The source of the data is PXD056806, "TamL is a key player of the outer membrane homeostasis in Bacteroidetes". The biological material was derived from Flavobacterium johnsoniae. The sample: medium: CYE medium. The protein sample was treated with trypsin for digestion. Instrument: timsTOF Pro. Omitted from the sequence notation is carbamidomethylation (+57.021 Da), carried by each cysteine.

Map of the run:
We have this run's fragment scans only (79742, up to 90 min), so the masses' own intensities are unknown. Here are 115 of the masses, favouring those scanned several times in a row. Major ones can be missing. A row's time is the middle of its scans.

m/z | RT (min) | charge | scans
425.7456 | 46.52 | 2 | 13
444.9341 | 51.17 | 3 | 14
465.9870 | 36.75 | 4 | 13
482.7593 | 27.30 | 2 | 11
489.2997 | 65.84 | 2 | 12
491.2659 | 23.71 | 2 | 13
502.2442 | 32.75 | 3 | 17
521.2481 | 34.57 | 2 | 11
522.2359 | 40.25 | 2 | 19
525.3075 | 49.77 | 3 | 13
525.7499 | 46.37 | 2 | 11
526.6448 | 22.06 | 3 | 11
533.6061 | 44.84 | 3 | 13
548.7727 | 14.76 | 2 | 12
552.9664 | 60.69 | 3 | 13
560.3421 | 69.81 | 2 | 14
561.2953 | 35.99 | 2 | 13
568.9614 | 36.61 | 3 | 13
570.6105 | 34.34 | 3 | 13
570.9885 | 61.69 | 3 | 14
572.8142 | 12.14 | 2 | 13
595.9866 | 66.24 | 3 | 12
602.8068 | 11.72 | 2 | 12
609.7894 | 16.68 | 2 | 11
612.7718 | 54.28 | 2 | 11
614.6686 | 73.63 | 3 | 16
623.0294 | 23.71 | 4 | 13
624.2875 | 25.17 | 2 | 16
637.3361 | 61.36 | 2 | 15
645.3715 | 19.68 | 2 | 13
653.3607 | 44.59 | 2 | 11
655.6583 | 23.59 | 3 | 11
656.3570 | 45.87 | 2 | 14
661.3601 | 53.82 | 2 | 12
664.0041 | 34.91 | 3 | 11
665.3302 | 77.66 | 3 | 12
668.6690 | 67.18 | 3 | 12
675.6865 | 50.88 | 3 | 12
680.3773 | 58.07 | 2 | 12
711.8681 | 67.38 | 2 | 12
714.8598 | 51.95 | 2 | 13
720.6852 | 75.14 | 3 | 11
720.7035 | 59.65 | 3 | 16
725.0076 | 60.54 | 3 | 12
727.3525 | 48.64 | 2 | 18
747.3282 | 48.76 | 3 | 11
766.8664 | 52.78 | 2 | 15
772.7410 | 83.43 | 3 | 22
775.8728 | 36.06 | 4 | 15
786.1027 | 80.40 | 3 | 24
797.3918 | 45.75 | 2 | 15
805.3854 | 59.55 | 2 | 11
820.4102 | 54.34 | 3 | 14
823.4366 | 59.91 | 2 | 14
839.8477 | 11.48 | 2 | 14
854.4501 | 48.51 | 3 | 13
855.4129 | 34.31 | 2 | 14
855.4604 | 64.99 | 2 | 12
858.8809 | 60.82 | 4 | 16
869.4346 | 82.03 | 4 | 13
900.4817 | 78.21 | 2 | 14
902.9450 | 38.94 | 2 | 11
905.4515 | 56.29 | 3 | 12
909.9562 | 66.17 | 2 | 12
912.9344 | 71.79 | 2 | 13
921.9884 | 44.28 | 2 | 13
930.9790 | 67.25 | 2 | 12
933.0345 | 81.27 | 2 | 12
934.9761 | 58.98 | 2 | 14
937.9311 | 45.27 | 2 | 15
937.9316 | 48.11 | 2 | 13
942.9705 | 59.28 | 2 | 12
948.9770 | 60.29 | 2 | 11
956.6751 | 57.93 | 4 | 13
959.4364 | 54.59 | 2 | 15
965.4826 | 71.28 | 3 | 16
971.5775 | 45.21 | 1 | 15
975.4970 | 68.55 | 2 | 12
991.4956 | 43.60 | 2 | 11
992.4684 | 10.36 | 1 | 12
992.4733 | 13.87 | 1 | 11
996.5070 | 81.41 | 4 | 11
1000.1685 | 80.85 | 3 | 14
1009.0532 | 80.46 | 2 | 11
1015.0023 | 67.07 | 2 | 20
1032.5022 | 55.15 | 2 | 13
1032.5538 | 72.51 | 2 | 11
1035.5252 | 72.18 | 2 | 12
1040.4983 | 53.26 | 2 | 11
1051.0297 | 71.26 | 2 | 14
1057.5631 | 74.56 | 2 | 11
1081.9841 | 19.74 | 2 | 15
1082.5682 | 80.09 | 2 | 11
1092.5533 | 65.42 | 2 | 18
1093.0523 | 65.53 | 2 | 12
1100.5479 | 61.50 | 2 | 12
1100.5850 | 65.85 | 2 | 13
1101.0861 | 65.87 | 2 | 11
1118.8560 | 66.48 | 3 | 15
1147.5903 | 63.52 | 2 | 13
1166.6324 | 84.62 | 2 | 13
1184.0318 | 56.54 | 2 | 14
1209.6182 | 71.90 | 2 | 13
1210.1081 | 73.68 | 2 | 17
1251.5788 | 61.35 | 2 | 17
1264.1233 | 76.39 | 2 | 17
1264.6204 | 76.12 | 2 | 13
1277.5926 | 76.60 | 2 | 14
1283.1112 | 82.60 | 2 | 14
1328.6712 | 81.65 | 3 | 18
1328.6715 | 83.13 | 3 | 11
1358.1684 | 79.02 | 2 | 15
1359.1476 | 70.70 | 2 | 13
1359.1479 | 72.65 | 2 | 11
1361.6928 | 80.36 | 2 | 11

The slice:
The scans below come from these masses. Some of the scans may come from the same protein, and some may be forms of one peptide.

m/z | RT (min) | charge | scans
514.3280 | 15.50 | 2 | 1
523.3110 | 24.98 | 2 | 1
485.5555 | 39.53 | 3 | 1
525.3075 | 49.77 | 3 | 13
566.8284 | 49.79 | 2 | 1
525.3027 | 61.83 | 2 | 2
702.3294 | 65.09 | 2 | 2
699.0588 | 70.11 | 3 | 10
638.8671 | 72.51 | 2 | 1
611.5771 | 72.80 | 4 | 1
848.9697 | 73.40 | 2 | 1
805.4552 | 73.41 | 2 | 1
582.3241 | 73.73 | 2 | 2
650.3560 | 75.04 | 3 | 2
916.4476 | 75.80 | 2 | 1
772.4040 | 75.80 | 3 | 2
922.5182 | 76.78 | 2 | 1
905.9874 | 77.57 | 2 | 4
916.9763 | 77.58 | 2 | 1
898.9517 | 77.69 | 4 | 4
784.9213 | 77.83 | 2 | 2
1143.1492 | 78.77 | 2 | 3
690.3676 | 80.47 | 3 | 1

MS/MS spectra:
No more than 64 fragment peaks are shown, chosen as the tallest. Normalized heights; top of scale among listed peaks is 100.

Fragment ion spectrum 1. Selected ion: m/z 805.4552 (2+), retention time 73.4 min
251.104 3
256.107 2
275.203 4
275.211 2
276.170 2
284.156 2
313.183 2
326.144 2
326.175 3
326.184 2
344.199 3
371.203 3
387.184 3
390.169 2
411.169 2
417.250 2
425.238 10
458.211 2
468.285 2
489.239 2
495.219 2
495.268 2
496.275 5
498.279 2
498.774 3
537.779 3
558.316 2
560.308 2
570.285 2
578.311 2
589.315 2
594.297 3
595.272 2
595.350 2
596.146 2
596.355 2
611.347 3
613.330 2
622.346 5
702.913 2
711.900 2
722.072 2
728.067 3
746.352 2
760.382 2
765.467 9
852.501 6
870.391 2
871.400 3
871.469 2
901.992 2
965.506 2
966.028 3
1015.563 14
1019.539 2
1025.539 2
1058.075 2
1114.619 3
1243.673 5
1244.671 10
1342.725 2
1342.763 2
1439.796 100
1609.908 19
Putative IDs:
1. AVPVEVYSPVFFKK, 0.99
From: TonB-dependent receptor, plug (Fjoh_0928, A5FLE9)
Assigned peaks: 275.211 [y2]; 765.467 [y6]; 852.501 [y7]; 1015.563 [y8]; 1114.619 [y9]; 1243.673 [y10]; 622.346 [y10 2+]; 1342.725 [y11]; 1439.796 [y12]; 496.275 [b5]; 595.350 [b6]; 613.330 [y10-H2O 2+]; 711.900 [y12-NH3 2+]; 468.285 [a5]; 1609.908 [precursor]; 251.104 [YS internal]; 276.170 [FK internal]; 344.199 [PVF internal]; 425.238 [VPVE internal]

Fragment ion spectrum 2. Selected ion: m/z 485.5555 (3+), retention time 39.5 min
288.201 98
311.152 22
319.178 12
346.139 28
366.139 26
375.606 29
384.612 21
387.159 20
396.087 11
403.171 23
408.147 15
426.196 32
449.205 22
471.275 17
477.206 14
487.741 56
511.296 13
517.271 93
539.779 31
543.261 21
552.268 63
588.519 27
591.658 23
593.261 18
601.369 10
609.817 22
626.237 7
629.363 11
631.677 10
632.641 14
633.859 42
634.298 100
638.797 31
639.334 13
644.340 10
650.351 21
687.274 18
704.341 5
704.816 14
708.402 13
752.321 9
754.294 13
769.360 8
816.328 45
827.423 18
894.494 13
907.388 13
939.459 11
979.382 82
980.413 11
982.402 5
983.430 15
Putative IDs:
1. GMYEDRWGGDIR, 0.90
From: TonB-dependent receptor, plug (Fjoh_0928, A5FLE9)
Assigned peaks: 288.201 [y2]; 517.271 [y5]; 487.741 [y8 2+]; 552.268 [y9 2+]; 543.261 [y9-H2O 2+]

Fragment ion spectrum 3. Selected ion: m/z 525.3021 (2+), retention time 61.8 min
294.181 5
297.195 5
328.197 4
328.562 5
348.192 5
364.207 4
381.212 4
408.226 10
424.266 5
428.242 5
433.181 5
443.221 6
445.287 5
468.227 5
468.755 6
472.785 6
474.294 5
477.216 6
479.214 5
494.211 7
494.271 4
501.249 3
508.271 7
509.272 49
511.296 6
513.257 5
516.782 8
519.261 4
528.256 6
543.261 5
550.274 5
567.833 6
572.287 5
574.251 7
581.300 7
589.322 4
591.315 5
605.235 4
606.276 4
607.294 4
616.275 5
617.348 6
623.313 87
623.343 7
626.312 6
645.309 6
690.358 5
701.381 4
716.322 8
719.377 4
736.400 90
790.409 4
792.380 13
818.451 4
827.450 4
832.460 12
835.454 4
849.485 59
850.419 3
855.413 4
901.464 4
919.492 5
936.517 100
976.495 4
Putative IDs:
1. ISLLNTNFK, 0.99
From: TonB-dependent receptor, plug (Fjoh_0928, A5FLE9)
Assigned peaks: 294.181 [y2]; 408.226 [y3]; 509.272 [y4]; 623.313 [y5]; 736.400 [y6]; 849.485 [y7]; 936.517 [y8]; 468.755 [y8 2+]; 719.377 [y6-NH3]; 832.460 [y7-NH3]; 919.492 [y8-NH3]

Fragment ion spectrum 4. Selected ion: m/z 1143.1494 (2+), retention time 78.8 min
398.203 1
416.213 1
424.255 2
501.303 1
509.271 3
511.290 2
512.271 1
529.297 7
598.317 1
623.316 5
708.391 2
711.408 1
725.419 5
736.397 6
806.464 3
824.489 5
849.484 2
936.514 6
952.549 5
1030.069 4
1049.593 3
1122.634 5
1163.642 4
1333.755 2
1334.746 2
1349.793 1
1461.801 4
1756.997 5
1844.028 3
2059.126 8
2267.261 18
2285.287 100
Relative to scan 3, this peptide measures about 1235.69 Da heavier. Shared peaks include scan 3's y4, y5, y6, y7 and y8.
Putative IDs:
1. IITNSPVVQGINISLLNTNFK, 0.99
From: TonB-dependent receptor, plug (Fjoh_0928, A5FLE9)
Assigned peaks: 509.271 [y4]; 623.316 [y5]; 736.397 [y6]; 849.484 [y7]; 936.514 [y8]; 1049.593 [y9]; 1163.642 [y10]; 1333.755 [y12]; 1461.801 [y13]; 1756.997 [y16]; 1844.028 [y17]; 2059.126 [y19]; 1030.069 [y19 2+]; 529.297 [b5]; 725.419 [b7]; 824.489 [b8]; 952.549 [b9]; 1122.634 [b11]; 1349.793 [b13]; 424.255 [b4-H2O]; 511.290 [b5-H2O]; 512.271 [b5-NH3]; 708.391 [b7-NH3]; 806.464 [b8-H2O]; 501.303 [a5]; 2285.287 [precursor]; 398.203 [NSPV internal]; 416.213 [ITNS internal]

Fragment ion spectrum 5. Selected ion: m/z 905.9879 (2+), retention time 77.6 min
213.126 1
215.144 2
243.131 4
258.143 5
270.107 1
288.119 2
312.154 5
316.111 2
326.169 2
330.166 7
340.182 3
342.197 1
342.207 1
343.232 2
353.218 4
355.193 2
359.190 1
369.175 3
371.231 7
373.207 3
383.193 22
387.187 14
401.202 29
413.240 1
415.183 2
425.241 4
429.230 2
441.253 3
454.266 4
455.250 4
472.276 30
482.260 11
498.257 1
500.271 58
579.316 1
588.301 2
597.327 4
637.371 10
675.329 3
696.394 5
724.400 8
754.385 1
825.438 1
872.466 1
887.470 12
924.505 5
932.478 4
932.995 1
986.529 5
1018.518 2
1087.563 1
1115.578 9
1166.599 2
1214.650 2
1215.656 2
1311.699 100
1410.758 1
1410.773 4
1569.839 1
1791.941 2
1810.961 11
Putative IDs:
1. LESAVPVEVYSPVFFK, 0.99
From: TonB-dependent receptor, plug (Fjoh_0928, A5FLE9)
Assigned peaks: 441.253 [y3]; 637.371 [y5]; 724.400 [y6]; 887.470 [y7]; 986.529 [y8]; 1115.578 [y9]; 1214.650 [y10]; 1311.699 [y11]; 1410.773 [y12]; 243.131 [b2]; 330.166 [b3]; 401.202 [b4]; 500.271 [b5]; 597.327 [b6]; 696.394 [b7]; 825.438 [b8]; 924.505 [b9]; 1087.563 [b10]; 312.154 [b3-H2O]; 383.193 [b4-H2O]; 482.260 [b5-H2O]; 579.316 [b6-H2O]; 373.207 [a4]; 472.276 [a5]; 1810.961 [precursor]; 258.143 [SAV internal]; 270.107 [ESA-H2O internal]; 288.119 [ESA internal]; 326.169 [PVE internal]; 387.187 [ESAV internal]; 425.241 [VPVE internal]; 588.301 [PVEVY internal]; 1215.656 [y10 isotope]

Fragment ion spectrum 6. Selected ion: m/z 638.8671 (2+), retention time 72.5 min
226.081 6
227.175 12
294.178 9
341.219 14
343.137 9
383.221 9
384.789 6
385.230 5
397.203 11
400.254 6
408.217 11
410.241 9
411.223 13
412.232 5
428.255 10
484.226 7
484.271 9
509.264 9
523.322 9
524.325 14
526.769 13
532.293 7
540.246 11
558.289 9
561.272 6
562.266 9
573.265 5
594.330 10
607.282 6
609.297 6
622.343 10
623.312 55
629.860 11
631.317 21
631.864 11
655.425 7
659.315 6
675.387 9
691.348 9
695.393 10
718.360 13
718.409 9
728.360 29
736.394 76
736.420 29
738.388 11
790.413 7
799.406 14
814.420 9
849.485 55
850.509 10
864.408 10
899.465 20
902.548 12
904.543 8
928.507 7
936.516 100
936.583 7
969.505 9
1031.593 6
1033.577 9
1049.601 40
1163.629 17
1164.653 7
Relative to scan 3, the neutral mass is about 227.13 Da heavier. Shared peaks include scan 3's y2, y3, y4, y5, y6, y7 and y8.
Putative IDs:
1. INISLLNTNFK, 0.99
From: TonB-dependent receptor, plug (Fjoh_0928, A5FLE9)
Assigned peaks: 294.178 [y2]; 408.217 [y3]; 509.264 [y4]; 623.312 [y5]; 736.394 [y6]; 849.485 [y7]; 936.516 [y8]; 1049.601 [y9]; 1163.629 [y10]; 341.219 [b3]; 428.255 [b4]; 1031.593 [y9-H2O]; 410.241 [b4-H2O]; 411.223 [b4-NH3]; 523.322 [b5-H2O]; 400.254 [a4]; 629.860 [precursor-H2O 2+]; 227.175 [LL internal]

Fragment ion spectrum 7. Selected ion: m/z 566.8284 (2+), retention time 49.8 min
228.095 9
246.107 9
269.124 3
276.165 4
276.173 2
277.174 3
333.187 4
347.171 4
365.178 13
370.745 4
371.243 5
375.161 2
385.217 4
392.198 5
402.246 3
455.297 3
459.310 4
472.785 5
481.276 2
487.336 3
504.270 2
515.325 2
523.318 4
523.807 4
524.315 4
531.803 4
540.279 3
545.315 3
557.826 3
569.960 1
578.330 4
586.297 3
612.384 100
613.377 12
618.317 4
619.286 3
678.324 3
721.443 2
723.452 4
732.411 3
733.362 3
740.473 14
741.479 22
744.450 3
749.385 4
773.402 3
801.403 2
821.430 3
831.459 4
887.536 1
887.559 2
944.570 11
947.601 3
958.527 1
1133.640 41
Putative IDs:
1. STGFKPIVQR, 0.99
From: TonB-dependent receptor, plug (Fjoh_0928, A5FLE9)
Assigned peaks: 402.246 [y3]; 515.325 [y4]; 612.384 [y5]; 740.473 [y6]; 370.745 [y6 2+]; 887.536 [y7]; 944.570 [y8]; 472.785 [y8 2+]; 523.318 [y9 2+]; 246.107 [b3]; 618.317 [b6]; 958.527 [b9]; 385.217 [y3-NH3]; 723.452 [y6-NH3]; 228.095 [b3-H2O]; 375.161 [b4-H2O]; 557.826 [precursor-H2O 2+]; 333.187 [GFK internal]

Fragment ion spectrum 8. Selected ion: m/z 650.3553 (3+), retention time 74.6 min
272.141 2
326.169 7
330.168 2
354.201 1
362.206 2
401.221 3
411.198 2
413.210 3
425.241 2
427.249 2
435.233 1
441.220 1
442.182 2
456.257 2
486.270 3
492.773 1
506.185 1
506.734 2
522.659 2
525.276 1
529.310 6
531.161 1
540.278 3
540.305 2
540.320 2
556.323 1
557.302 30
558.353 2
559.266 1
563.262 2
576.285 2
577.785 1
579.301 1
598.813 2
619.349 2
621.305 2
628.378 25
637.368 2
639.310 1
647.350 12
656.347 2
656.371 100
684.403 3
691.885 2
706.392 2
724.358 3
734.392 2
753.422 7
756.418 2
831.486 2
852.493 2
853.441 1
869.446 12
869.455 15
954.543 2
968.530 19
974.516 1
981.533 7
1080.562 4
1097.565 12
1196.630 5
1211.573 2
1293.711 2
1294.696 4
Putative IDs:
1. RLESAVPVEVYS(-h2o)PVFFK, 0.90
From: TonB-dependent receptor, plug (Fjoh_0928, A5FLE9)
Assigned peaks: 540.320 [y4]; 637.368 [y5]; 706.392 [y6]; 869.455 [y7]; 435.233 [y7 2+]; 968.530 [y8]; 1097.565 [y9]; 1196.630 [y10]; 598.813 [y10 2+]; 1293.711 [y11]; 647.350 [y11 2+]; 486.270 [b4]; 557.302 [b5]; 656.371 [b6]; 753.422 [b7]; 852.493 [b8]; 981.533 [b9]; 540.278 [b5-NH3]; 1294.696 [b12-H2O]; 529.310 [a5]; 628.378 [a6]; 326.169 [PVE internal]; 330.168 [LES internal]; 425.241 [VPVE internal]

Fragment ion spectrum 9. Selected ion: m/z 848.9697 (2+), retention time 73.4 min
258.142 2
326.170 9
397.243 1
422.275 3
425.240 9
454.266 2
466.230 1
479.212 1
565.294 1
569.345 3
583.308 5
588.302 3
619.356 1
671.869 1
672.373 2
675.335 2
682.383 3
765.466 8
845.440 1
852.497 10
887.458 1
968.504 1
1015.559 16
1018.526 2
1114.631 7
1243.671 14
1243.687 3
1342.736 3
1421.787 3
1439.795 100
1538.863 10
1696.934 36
Compared with scan 1, the neutral mass is about 87.03 Da heavier. Recurring here: that scan's y6, y7, y8, y9, y10, y11 and y12. Moved by the same mass: that scan's b5 to 583.308 (b6 here), b6 to 682.383 (b7 here).
Putative IDs:
1. SAVPVEVYSPVFFKK, 0.99
From: TonB-dependent receptor, plug (Fjoh_0928, A5FLE9)
Assigned peaks: 422.275 [y3]; 569.345 [y4]; 765.466 [y6]; 852.497 [y7]; 1015.559 [y8]; 1114.631 [y9]; 1243.671 [y10]; 1342.736 [y11]; 671.869 [y11 2+]; 1439.795 [y12]; 1538.863 [y13]; 258.142 [b3]; 454.266 [b5]; 583.308 [b6]; 682.383 [b7]; 845.440 [b8]; 1421.787 [y12-H2O]; 565.294 [b6-H2O]; 1696.934 [precursor]; 326.170 [PVE internal]; 425.240 [VPVE internal]; 479.212 [EVYS internal]; 588.302 [PVEVY internal]; 619.356 [PVFFK internal]; 675.335 [PVEVYS internal]; 672.373 [y11 2+ isotope]

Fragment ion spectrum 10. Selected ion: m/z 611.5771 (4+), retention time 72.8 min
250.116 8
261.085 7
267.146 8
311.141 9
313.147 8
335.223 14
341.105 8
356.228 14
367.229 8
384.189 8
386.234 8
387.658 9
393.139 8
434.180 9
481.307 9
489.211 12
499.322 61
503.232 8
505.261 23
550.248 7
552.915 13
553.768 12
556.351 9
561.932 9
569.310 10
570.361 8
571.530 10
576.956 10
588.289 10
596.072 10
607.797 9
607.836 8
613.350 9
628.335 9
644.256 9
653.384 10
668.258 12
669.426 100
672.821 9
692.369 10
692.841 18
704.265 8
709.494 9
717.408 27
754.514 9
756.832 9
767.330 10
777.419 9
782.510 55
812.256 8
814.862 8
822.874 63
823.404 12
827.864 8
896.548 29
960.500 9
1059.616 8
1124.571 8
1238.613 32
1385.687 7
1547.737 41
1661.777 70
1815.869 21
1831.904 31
Putative IDs:
1. KAVSLIGINYFNYDQVIDKDK, 0.99
From: TonB-dependent receptor, plug (Fjoh_0928, A5FLE9)
Assigned peaks: 505.261 [y4]; 717.408 [y6]; 960.500 [y8]; 692.841 [y11 2+]; 1547.737 [y12]; 1661.777 [y13]; 1831.904 [y15]; 386.234 [b4]; 499.322 [b5]; 669.426 [b7]; 335.223 [b7 2+]; 782.510 [b8]; 896.548 [b9]; 1059.616 [b10]; 553.768 [y9-NH3 2+]; 822.874 [y13-NH3 2+]; 481.307 [b5-H2O]; 754.514 [a8]; 311.141 [YF internal]; 393.139 [NYD internal]

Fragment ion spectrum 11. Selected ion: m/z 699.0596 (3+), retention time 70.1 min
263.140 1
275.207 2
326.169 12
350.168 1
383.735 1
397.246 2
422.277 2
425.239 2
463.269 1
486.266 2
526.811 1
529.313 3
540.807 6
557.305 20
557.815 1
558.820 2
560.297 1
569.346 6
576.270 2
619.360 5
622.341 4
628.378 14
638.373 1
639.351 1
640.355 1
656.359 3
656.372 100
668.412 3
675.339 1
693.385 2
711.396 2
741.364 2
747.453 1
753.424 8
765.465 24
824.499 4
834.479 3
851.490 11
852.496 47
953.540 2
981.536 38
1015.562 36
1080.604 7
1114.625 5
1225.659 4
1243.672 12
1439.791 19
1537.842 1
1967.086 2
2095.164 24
Relative to scan 9, this peptide measures about 398.23 Da heavier. The peaks in common include that scan's y3, y4, y6, y8, y9 and y12. Moved by the same mass: scan 9's b3 to 656.372 (b6 here), b5 to 852.496 (b8 here), b6 to 981.536 (b9 here), b7 to 1080.604 (b10 here), b8 to 1243.672 (b11 here).
Putative IDs:
1. RLESAVPVEVYSPVFFKK, 0.99
From: TonB-dependent receptor, plug (Fjoh_0928, A5FLE9)
Assigned peaks: 275.207 [y2]; 422.277 [y3]; 569.346 [y4]; 668.412 [y5]; 765.465 [y6]; 1015.562 [y8]; 1114.625 [y9]; 557.815 [y9 2+]; 1439.791 [y12]; 486.266 [b4]; 557.305 [b5]; 656.372 [b6]; 753.424 [b7]; 852.496 [b8]; 981.536 [b9]; 1080.604 [b10]; 540.807 [b10 2+]; 1243.672 [b11]; 622.341 [b11 2+]; 711.396 [y12-H2O 2+]; 639.351 [b6-NH3]; 834.479 [b8-H2O]; 1225.659 [b11-H2O]; 628.378 [a6]; 824.499 [a8]; 953.540 [a9]; 693.385 [precursor-NH3 3+]; 2095.164 [precursor]; 263.140 [VY internal]; 326.169 [PVE internal]; 350.168 [VYS internal]; 425.239 [VPVE internal]; 619.360 [PVFFK internal]; 675.339 [PVEVYS internal]

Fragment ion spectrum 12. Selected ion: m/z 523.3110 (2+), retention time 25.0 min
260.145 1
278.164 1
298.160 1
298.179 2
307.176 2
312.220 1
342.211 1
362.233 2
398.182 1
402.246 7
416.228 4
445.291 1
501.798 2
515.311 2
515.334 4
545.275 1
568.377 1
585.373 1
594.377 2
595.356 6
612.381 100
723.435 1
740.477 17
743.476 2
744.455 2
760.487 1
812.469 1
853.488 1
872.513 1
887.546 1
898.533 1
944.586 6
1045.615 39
Relative to scan 7, this peptide measures about 87.03 Da lighter. Recurring here: scan 7's y3, y4, y5, y6 and y7.
Putative IDs:
1. TGFKPIVQR, 0.99
From: TonB-dependent receptor, plug (Fjoh_0928, A5FLE9)
Assigned peaks: 402.246 [y3]; 515.334 [y4]; 612.381 [y5]; 740.477 [y6]; 887.546 [y7]; 595.356 [y5-NH3]; 298.179 [y5-NH3 2+]; 362.233 [y6-NH3 2+]; 416.228 [b4-H2O]; 853.488 [b8-H2O]; 1045.615 [precursor]

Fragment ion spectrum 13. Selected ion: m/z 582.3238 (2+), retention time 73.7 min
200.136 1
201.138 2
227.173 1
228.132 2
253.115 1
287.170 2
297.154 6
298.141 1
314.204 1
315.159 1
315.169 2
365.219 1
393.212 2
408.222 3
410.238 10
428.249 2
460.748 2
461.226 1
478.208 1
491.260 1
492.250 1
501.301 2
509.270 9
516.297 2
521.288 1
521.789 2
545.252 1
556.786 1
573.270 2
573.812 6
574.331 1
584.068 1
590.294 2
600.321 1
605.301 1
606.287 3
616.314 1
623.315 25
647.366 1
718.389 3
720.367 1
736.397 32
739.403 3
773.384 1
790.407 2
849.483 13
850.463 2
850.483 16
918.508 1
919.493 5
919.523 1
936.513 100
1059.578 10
Compared with scan 6, this peptide measures about 113.09 Da lighter. Shared peaks include scan 6's y3, y4, y5, y6, y7 and y8. Moved by the same mass: scan 6's b3 to 228.132 (b2 here), b4 to 315.169 (b3 here).
Putative IDs:
1. NISLLNTNFK, 0.99
From: TonB-dependent receptor, plug (Fjoh_0928, A5FLE9)
Assigned peaks: 408.222 [y3]; 509.270 [y4]; 623.315 [y5]; 736.397 [y6]; 849.483 [y7]; 936.513 [y8]; 228.132 [b2]; 315.169 [b3]; 428.249 [b4]; 491.260 [y4-H2O]; 492.250 [y4-NH3]; 605.301 [y5-H2O]; 606.287 [y5-NH3]; 718.389 [y6-H2O]; 918.508 [y8-H2O]; 919.493 [y8-NH3]; 516.297 [y9-H2O 2+]; 297.154 [b3-H2O]; 298.141 [b3-NH3]; 410.238 [b4-H2O]; 739.403 [b7-NH3]; 200.136 [a2]; 287.170 [a3]; 573.812 [precursor-NH3 2+]; 227.173 [LL internal]; 314.204 [ISL internal]

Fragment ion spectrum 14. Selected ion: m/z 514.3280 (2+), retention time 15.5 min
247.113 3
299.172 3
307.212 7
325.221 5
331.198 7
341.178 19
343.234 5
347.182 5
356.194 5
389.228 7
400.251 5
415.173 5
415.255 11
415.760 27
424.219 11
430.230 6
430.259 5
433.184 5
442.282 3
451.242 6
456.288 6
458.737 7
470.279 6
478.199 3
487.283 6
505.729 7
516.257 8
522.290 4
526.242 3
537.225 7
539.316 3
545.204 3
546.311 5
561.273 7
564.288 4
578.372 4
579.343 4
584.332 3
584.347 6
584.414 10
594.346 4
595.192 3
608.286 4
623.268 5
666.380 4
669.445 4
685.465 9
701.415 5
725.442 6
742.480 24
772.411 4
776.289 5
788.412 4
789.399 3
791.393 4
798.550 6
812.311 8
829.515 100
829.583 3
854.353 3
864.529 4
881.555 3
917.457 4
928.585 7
Putative IDs:
1. VVSGTLKPVK, 0.99
From: TonB-dependent receptor, plug (Fjoh_0928, A5FLE9)
Assigned peaks: 343.234 [y3]; 584.414 [y5]; 685.465 [y6]; 742.480 [y7]; 829.515 [y8]; 415.255 [y8 2+]; 928.585 [y9]; 881.555 [b9]; 456.288 [y9-NH3 2+]; 539.316 [b6-H2O]; 864.529 [b9-NH3]

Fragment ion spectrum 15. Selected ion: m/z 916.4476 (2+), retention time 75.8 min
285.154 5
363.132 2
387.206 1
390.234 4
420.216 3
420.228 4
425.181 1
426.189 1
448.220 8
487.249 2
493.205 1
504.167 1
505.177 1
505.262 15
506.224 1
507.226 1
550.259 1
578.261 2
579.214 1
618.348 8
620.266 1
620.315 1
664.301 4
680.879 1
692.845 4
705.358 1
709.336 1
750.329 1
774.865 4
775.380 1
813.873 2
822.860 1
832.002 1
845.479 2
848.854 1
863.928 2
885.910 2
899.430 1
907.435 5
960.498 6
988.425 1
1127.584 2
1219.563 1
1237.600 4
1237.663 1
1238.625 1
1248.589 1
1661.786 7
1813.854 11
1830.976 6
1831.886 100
Compared with scan 10, this peptide measures about 611.40 Da lighter. Shared peaks include scan 10's y4, y8, y11 2+ and y13. Moved by the same mass: scan 10's b9 to 285.154 (b3 here), b10 to 448.220 (b4 here).
Putative IDs:
1. GINYFNYDQVIDKDK, 0.99
From: TonB-dependent receptor, plug (Fjoh_0928, A5FLE9)
Assigned peaks: 390.234 [y3]; 505.262 [y4]; 618.348 [y5]; 845.479 [y7]; 960.498 [y8]; 1237.600 [y10]; 692.845 [y11 2+]; 1661.786 [y13]; 285.154 [b3]; 448.220 [b4]; 709.336 [b6]; 487.249 [y4-H2O]; 578.261 [b5-NH3]; 907.435 [precursor-H2O 2+]; 1831.886 [precursor]; 425.181 [NYF internal]; 506.224 [YDQV internal]

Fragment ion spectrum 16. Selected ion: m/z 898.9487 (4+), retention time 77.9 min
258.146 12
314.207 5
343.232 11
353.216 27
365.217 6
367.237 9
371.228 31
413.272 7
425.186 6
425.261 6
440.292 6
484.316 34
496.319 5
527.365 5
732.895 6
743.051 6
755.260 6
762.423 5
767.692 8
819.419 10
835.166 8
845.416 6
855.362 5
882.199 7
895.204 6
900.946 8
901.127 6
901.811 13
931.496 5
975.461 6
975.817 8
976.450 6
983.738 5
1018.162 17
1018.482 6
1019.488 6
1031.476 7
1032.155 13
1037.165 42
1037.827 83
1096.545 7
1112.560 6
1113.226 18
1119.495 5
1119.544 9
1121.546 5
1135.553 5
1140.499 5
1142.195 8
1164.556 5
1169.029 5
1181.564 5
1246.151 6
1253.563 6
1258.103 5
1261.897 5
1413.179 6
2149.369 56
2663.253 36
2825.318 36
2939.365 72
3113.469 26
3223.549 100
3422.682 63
Putative IDs:
1. AVSLIGINYFNYDQVIDKDKDNFTDVTLSER, 0.90
From: TonB-dependent receptor, plug (Fjoh_0928, A5FLE9)
Assigned peaks: 819.419 [y7]; 1181.564 [y10]; 1119.544 [y19 2+]; 1258.103 [y21 2+]; 2825.318 [y23]; 1413.179 [y23 2+]; 2939.365 [y24]; 1018.162 [y25 3+]; 1037.165 [y26 3+]; 1112.560 [y28 3+]; 3422.682 [y29]; 258.146 [b3]; 371.228 [b4]; 484.316 [b5]; 1164.556 [y10-NH3]; 353.216 [b4-H2O]; 343.232 [a4]; 314.207 [SLI internal]

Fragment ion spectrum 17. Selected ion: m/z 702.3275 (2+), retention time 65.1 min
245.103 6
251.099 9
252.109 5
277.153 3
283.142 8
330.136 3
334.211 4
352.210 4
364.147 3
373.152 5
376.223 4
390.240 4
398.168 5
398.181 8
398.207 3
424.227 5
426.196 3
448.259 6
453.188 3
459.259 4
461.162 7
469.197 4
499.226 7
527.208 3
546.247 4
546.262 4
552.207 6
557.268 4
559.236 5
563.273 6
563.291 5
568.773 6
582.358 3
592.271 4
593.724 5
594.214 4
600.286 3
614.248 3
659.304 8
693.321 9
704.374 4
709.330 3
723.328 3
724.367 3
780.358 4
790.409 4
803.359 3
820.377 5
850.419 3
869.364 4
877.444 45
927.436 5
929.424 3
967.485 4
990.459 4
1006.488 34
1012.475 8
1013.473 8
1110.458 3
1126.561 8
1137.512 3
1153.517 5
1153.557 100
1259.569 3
Putative IDs:
1. SYFESNLDLGMK, 0.99
From: TonB-dependent receptor, plug (Fjoh_0928, A5FLE9)
Assigned peaks: 448.259 [y4]; 563.291 [y5]; 790.409 [y7]; 877.444 [y8]; 1006.488 [y9]; 1153.557 [y10]; 251.099 [b2]; 398.168 [b3]; 527.208 [b4]; 614.248 [b5]; 546.262 [y5-NH3]; 568.773 [y10-NH3 2+]; 693.321 [precursor-H2O 2+]

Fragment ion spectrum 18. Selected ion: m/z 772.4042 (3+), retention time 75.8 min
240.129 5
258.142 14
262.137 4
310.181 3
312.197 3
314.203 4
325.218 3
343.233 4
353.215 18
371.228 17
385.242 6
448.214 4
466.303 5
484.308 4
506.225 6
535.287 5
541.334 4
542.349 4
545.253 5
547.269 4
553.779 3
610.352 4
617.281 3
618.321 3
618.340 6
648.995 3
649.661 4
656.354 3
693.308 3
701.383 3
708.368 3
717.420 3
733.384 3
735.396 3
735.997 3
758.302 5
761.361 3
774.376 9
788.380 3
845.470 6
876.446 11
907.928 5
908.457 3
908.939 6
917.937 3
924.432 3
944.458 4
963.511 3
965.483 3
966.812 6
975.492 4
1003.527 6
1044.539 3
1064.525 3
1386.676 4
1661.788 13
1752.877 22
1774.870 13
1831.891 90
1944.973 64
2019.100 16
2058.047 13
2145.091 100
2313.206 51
Compared with scan 10, this peptide measures about 128.09 Da lighter. Shared peaks include scan 10's y6, y13 and y15. Moved by the same mass: that scan's b4 to 258.142 (b3 here), b5 to 371.228 (b4 here), b7 to 541.334 (b6 here).
Putative IDs:
1. AVSLIGINYFNYDQVIDKDK, 0.99
From: TonB-dependent receptor, plug (Fjoh_0928, A5FLE9)
Assigned peaks: 262.137 [y2]; 618.340 [y5]; 717.420 [y6]; 845.470 [y7]; 774.376 [y12 2+]; 1661.788 [y13]; 1774.870 [y14]; 1831.891 [y15]; 1944.973 [y16]; 2058.047 [y17]; 2145.091 [y18]; 258.142 [b3]; 371.228 [b4]; 484.308 [b5]; 541.334 [b6]; 553.779 [y9-NH3 2+]; 907.928 [y15-NH3 2+]; 1064.525 [y18-NH3 2+]; 353.215 [b4-H2O]; 466.303 [b5-H2O]; 343.233 [a4]; 506.225 [YDQV internal]

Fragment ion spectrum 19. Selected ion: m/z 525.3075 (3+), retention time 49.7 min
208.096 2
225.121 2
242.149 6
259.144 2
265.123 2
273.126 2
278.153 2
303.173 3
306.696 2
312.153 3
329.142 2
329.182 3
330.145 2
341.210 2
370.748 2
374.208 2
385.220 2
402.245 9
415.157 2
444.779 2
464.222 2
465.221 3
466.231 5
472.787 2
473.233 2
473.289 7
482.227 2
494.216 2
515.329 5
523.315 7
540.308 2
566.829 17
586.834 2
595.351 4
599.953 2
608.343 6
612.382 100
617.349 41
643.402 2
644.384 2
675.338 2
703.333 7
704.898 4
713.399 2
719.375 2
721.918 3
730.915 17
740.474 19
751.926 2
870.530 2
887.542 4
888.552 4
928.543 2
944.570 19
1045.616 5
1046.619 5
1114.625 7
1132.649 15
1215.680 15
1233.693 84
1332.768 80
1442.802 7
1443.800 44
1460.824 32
Relative to scan 7, the neutral mass is about 441.26 Da heavier. Recurring here: that scan's y4, y5, y6, y6 2+, y7, y8, y8 2+ and y9 2+.
Putative IDs:
1. IQVTSTGFKPIVQR, 0.99
From: TonB-dependent receptor, plug (Fjoh_0928, A5FLE9)
Assigned peaks: 303.173 [y2]; 402.245 [y3]; 515.329 [y4]; 612.382 [y5]; 306.696 [y5 2+]; 740.474 [y6]; 370.748 [y6 2+]; 887.542 [y7]; 944.570 [y8]; 472.787 [y8 2+]; 1045.616 [y9]; 523.315 [y9 2+]; 1132.649 [y10]; 566.829 [y10 2+]; 1233.693 [y11]; 617.349 [y11 2+]; 1332.768 [y12]; 1460.824 [y13]; 730.915 [y13 2+]; 242.149 [b2]; 586.834 [b11 2+]; 385.220 [y3-NH3]; 595.351 [y5-NH3]; 870.530 [y7-NH3]; 1114.625 [y10-H2O]; 1215.680 [y11-H2O]; 608.343 [y11-H2O 2+]; 1442.802 [y13-H2O]; 1443.800 [y13-NH3]; 721.918 [y13-H2O 2+]; 225.121 [b2-NH3]; 329.182 [QVT internal]; 888.552 [y7 isotope]; 1046.619 [y9 isotope]

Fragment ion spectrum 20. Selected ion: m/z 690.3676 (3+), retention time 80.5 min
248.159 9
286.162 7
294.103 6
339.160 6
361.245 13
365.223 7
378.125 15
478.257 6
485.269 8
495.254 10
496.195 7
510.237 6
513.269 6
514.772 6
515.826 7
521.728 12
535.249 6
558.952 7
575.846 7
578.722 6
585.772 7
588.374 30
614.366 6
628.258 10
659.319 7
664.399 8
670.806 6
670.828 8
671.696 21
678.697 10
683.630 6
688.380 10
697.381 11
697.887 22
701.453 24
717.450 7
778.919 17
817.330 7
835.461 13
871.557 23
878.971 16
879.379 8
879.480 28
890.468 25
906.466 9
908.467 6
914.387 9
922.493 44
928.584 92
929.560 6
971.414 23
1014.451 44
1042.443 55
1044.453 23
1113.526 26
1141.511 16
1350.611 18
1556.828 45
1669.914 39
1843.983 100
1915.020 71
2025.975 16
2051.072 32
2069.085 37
Putative IDs:
1. GPASSLYGSEAVGGLINIITK, carrying a sodium ion in place of a proton (+21.982 Da) at an undetermined site, 0.90
From: TonB-dependent receptor, plug (Fjoh_0928, A5FLE9)
Assigned peaks: 248.159 [y2]; 361.245 [y3]; 588.374 [y5]; 701.453 [y6]; 871.557 [y8]; 928.584 [y9]; 697.381 [y14 2+]; 1556.828 [y15]; 778.919 [y15 2+]; 1669.914 [y16]; 835.461 [y16 2+]; 878.971 [y17 2+]; 1843.983 [y18]; 922.493 [y18 2+]; 1915.020 [y19]; 513.269 [b6]; 971.414 [b10]; 1042.443 [b11]; 1141.511 [b12]; 688.380 [y14-H2O 2+]; 495.254 [b6-H2O]; 1350.611 [b15-H2O]; 485.269 [a6]; 1014.451 [a11]; 1113.526 [a12]; 2069.085 [precursor]; 879.480 [y17 2+ isotope]

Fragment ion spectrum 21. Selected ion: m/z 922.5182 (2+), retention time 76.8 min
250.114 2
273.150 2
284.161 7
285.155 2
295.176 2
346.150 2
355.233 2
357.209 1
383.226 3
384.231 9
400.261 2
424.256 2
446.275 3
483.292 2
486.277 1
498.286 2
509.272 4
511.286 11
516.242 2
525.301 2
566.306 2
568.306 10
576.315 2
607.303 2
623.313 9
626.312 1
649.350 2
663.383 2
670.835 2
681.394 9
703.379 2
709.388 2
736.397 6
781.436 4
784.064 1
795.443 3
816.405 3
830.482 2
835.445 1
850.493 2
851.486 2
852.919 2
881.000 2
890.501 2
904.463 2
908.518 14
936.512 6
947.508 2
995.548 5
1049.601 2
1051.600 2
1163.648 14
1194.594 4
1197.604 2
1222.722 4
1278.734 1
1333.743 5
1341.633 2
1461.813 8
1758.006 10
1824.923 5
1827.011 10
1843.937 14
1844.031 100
Relative to scan 4, the neutral mass is about 441.26 Da lighter. The peaks in common include scan 4's y4, y5, y6, y8, y9, y10, y12 and y13. Moved by the same mass: that scan's b7 to 284.161 (b3 here), b8 to 383.226 (b4 here), b9 to 511.286 (b5 here), b13 to 908.518 (b9 here).
Putative IDs:
1. SPVVQGINISLLNTNFK, 0.99
From: TonB-dependent receptor, plug (Fjoh_0928, A5FLE9)
Assigned peaks: 509.272 [y4]; 623.313 [y5]; 736.397 [y6]; 936.512 [y8]; 1049.601 [y9]; 525.301 [y9 2+]; 1163.648 [y10]; 1333.743 [y12]; 1461.813 [y13]; 830.482 [y15 2+]; 284.161 [b3]; 383.226 [b4]; 511.286 [b5]; 568.306 [b6]; 681.394 [b7]; 795.443 [b8]; 908.518 [b9]; 995.548 [b10]; 663.383 [b7-H2O]; 890.501 [b9-H2O]; 355.233 [a4]; 483.292 [a5]; 1844.031 [precursor]; 285.155 [VQG internal]; 424.256 [PVVQ internal]

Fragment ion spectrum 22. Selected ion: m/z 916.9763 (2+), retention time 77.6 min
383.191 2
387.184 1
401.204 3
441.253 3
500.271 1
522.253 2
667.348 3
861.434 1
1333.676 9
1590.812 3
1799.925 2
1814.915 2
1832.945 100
Putative IDs:
1. LESAVPVEVYSPVFFK plus a sodium ion in place of a proton (+21.982 Da), site not determined, 0.40
2. none of these, 0.60
From: TonB-dependent receptor, plug (Fjoh_0928, A5FLE9), if the peptide is right
Assigned peaks: 441.253 [y3]; 1333.676 [y11]; 667.348 [y11 2+]; 1590.812 [y14]; 401.204 [b4]; 500.271 [b5]; 383.191 [b4-H2O]; 1832.945 [precursor]

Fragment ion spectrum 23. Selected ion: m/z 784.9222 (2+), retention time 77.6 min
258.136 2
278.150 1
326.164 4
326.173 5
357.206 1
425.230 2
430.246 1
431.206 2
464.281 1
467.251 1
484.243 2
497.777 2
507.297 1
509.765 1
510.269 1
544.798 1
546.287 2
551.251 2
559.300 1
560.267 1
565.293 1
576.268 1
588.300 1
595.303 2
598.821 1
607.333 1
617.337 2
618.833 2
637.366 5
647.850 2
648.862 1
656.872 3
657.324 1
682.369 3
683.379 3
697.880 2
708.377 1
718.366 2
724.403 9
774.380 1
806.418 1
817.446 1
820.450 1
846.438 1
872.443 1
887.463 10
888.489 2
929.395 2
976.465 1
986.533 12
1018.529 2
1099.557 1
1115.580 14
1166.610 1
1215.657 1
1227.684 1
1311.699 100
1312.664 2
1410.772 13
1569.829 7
Against scan 9, this peptide measures about 128.10 Da lighter. Recurring here: scan 9's b7. Moved by the same mass: scan 9's y6 to 637.366 (y5 here), y7 to 724.403 (y6 here), y8 to 887.463 (y7 here), y9 to 986.533 (y8 here), y10 to 1115.580 (y9 here).
Putative IDs:
1. SAVPVEVYSPVFFK, 0.99
From: TonB-dependent receptor, plug (Fjoh_0928, A5FLE9)
Assigned peaks: 637.366 [y5]; 724.403 [y6]; 887.463 [y7]; 986.533 [y8]; 1115.580 [y9]; 1311.699 [y11]; 1410.772 [y12]; 682.369 [b7]; 598.821 [y10-H2O 2+]; 647.850 [y11-NH3 2+]; 565.293 [b6-H2O]; 326.173 [PVE internal]; 588.300 [PVEVY internal]

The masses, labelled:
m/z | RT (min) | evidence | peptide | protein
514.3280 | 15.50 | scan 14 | VVSGTLKPVK | TonB-dependent receptor, plug (A5FLE9)
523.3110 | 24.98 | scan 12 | TGFKPIVQR | TonB-dependent receptor, plug (A5FLE9)
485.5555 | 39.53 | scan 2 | GMYEDRWGGDIR | TonB-dependent receptor, plug (A5FLE9)
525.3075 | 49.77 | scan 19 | IQVTSTGFKPIVQR | TonB-dependent receptor, plug (A5FLE9)
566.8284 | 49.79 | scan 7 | STGFKPIVQR | TonB-dependent receptor, plug (A5FLE9)
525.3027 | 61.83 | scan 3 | ISLLNTNFK | TonB-dependent receptor, plug (A5FLE9)
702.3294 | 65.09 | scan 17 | SYFESNLDLGMK | TonB-dependent receptor, plug (A5FLE9)
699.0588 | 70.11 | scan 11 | RLESAVPVEVYSPVFFKK | TonB-dependent receptor, plug (A5FLE9)
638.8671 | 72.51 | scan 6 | INISLLNTNFK | TonB-dependent receptor, plug (A5FLE9)
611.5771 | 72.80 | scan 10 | KAVSLIGINYFNYDQVIDKDK | TonB-dependent receptor, plug (A5FLE9)
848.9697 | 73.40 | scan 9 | SAVPVEVYSPVFFKK | TonB-dependent receptor, plug (A5FLE9)
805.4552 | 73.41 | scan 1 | AVPVEVYSPVFFKK | TonB-dependent receptor, plug (A5FLE9)
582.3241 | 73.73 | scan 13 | NISLLNTNFK | TonB-dependent receptor, plug (A5FLE9)
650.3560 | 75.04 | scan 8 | RLESAVPVEVYS(-h2o)PVFFK | TonB-dependent receptor, plug (A5FLE9)
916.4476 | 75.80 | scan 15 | GINYFNYDQVIDKDK | TonB-dependent receptor, plug (A5FLE9)
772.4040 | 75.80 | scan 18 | AVSLIGINYFNYDQVIDKDK | TonB-dependent receptor, plug (A5FLE9)
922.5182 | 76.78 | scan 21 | SPVVQGINISLLNTNFK | TonB-dependent receptor, plug (A5FLE9)
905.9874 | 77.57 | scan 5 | LESAVPVEVYSPVFFK | TonB-dependent receptor, plug (A5FLE9)
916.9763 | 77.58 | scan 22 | LESAVPVEVYSPVFFK and a sodium ion in place of a proton (+21.982 Da), position not fixed by the fragments (only a guess) | TonB-dependent receptor, plug (A5FLE9), if the peptide is right
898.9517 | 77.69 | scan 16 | AVSLIGINYFNYDQVIDKDKDNFTDVTLSER | TonB-dependent receptor, plug (A5FLE9)
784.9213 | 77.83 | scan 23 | SAVPVEVYSPVFFK | TonB-dependent receptor, plug (A5FLE9)
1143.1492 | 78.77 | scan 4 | IITNSPVVQGINISLLNTNFK | TonB-dependent receptor, plug (A5FLE9)
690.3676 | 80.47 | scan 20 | GPASSLYGSEAVGGLINIITK with a sodium ion in place of a proton (+21.982 Da); the site is not settled | TonB-dependent receptor, plug (A5FLE9)

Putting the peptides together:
- Scans 1, 2, 3, 4, 5, 6, 7, 8, 9, 10, 11, 12, 13, 14, 15, 16, 17, 18, 19, 20, 21 and 23: 22 peptides of TonB-dependent receptor, plug (Fjoh_0928, A5FLE9). These scans cover residues 25-45, 66-79, 105-132, 207-227, 243-254, 260-291 and 314-325 of its 750 residues. Scan 22 may belong here too.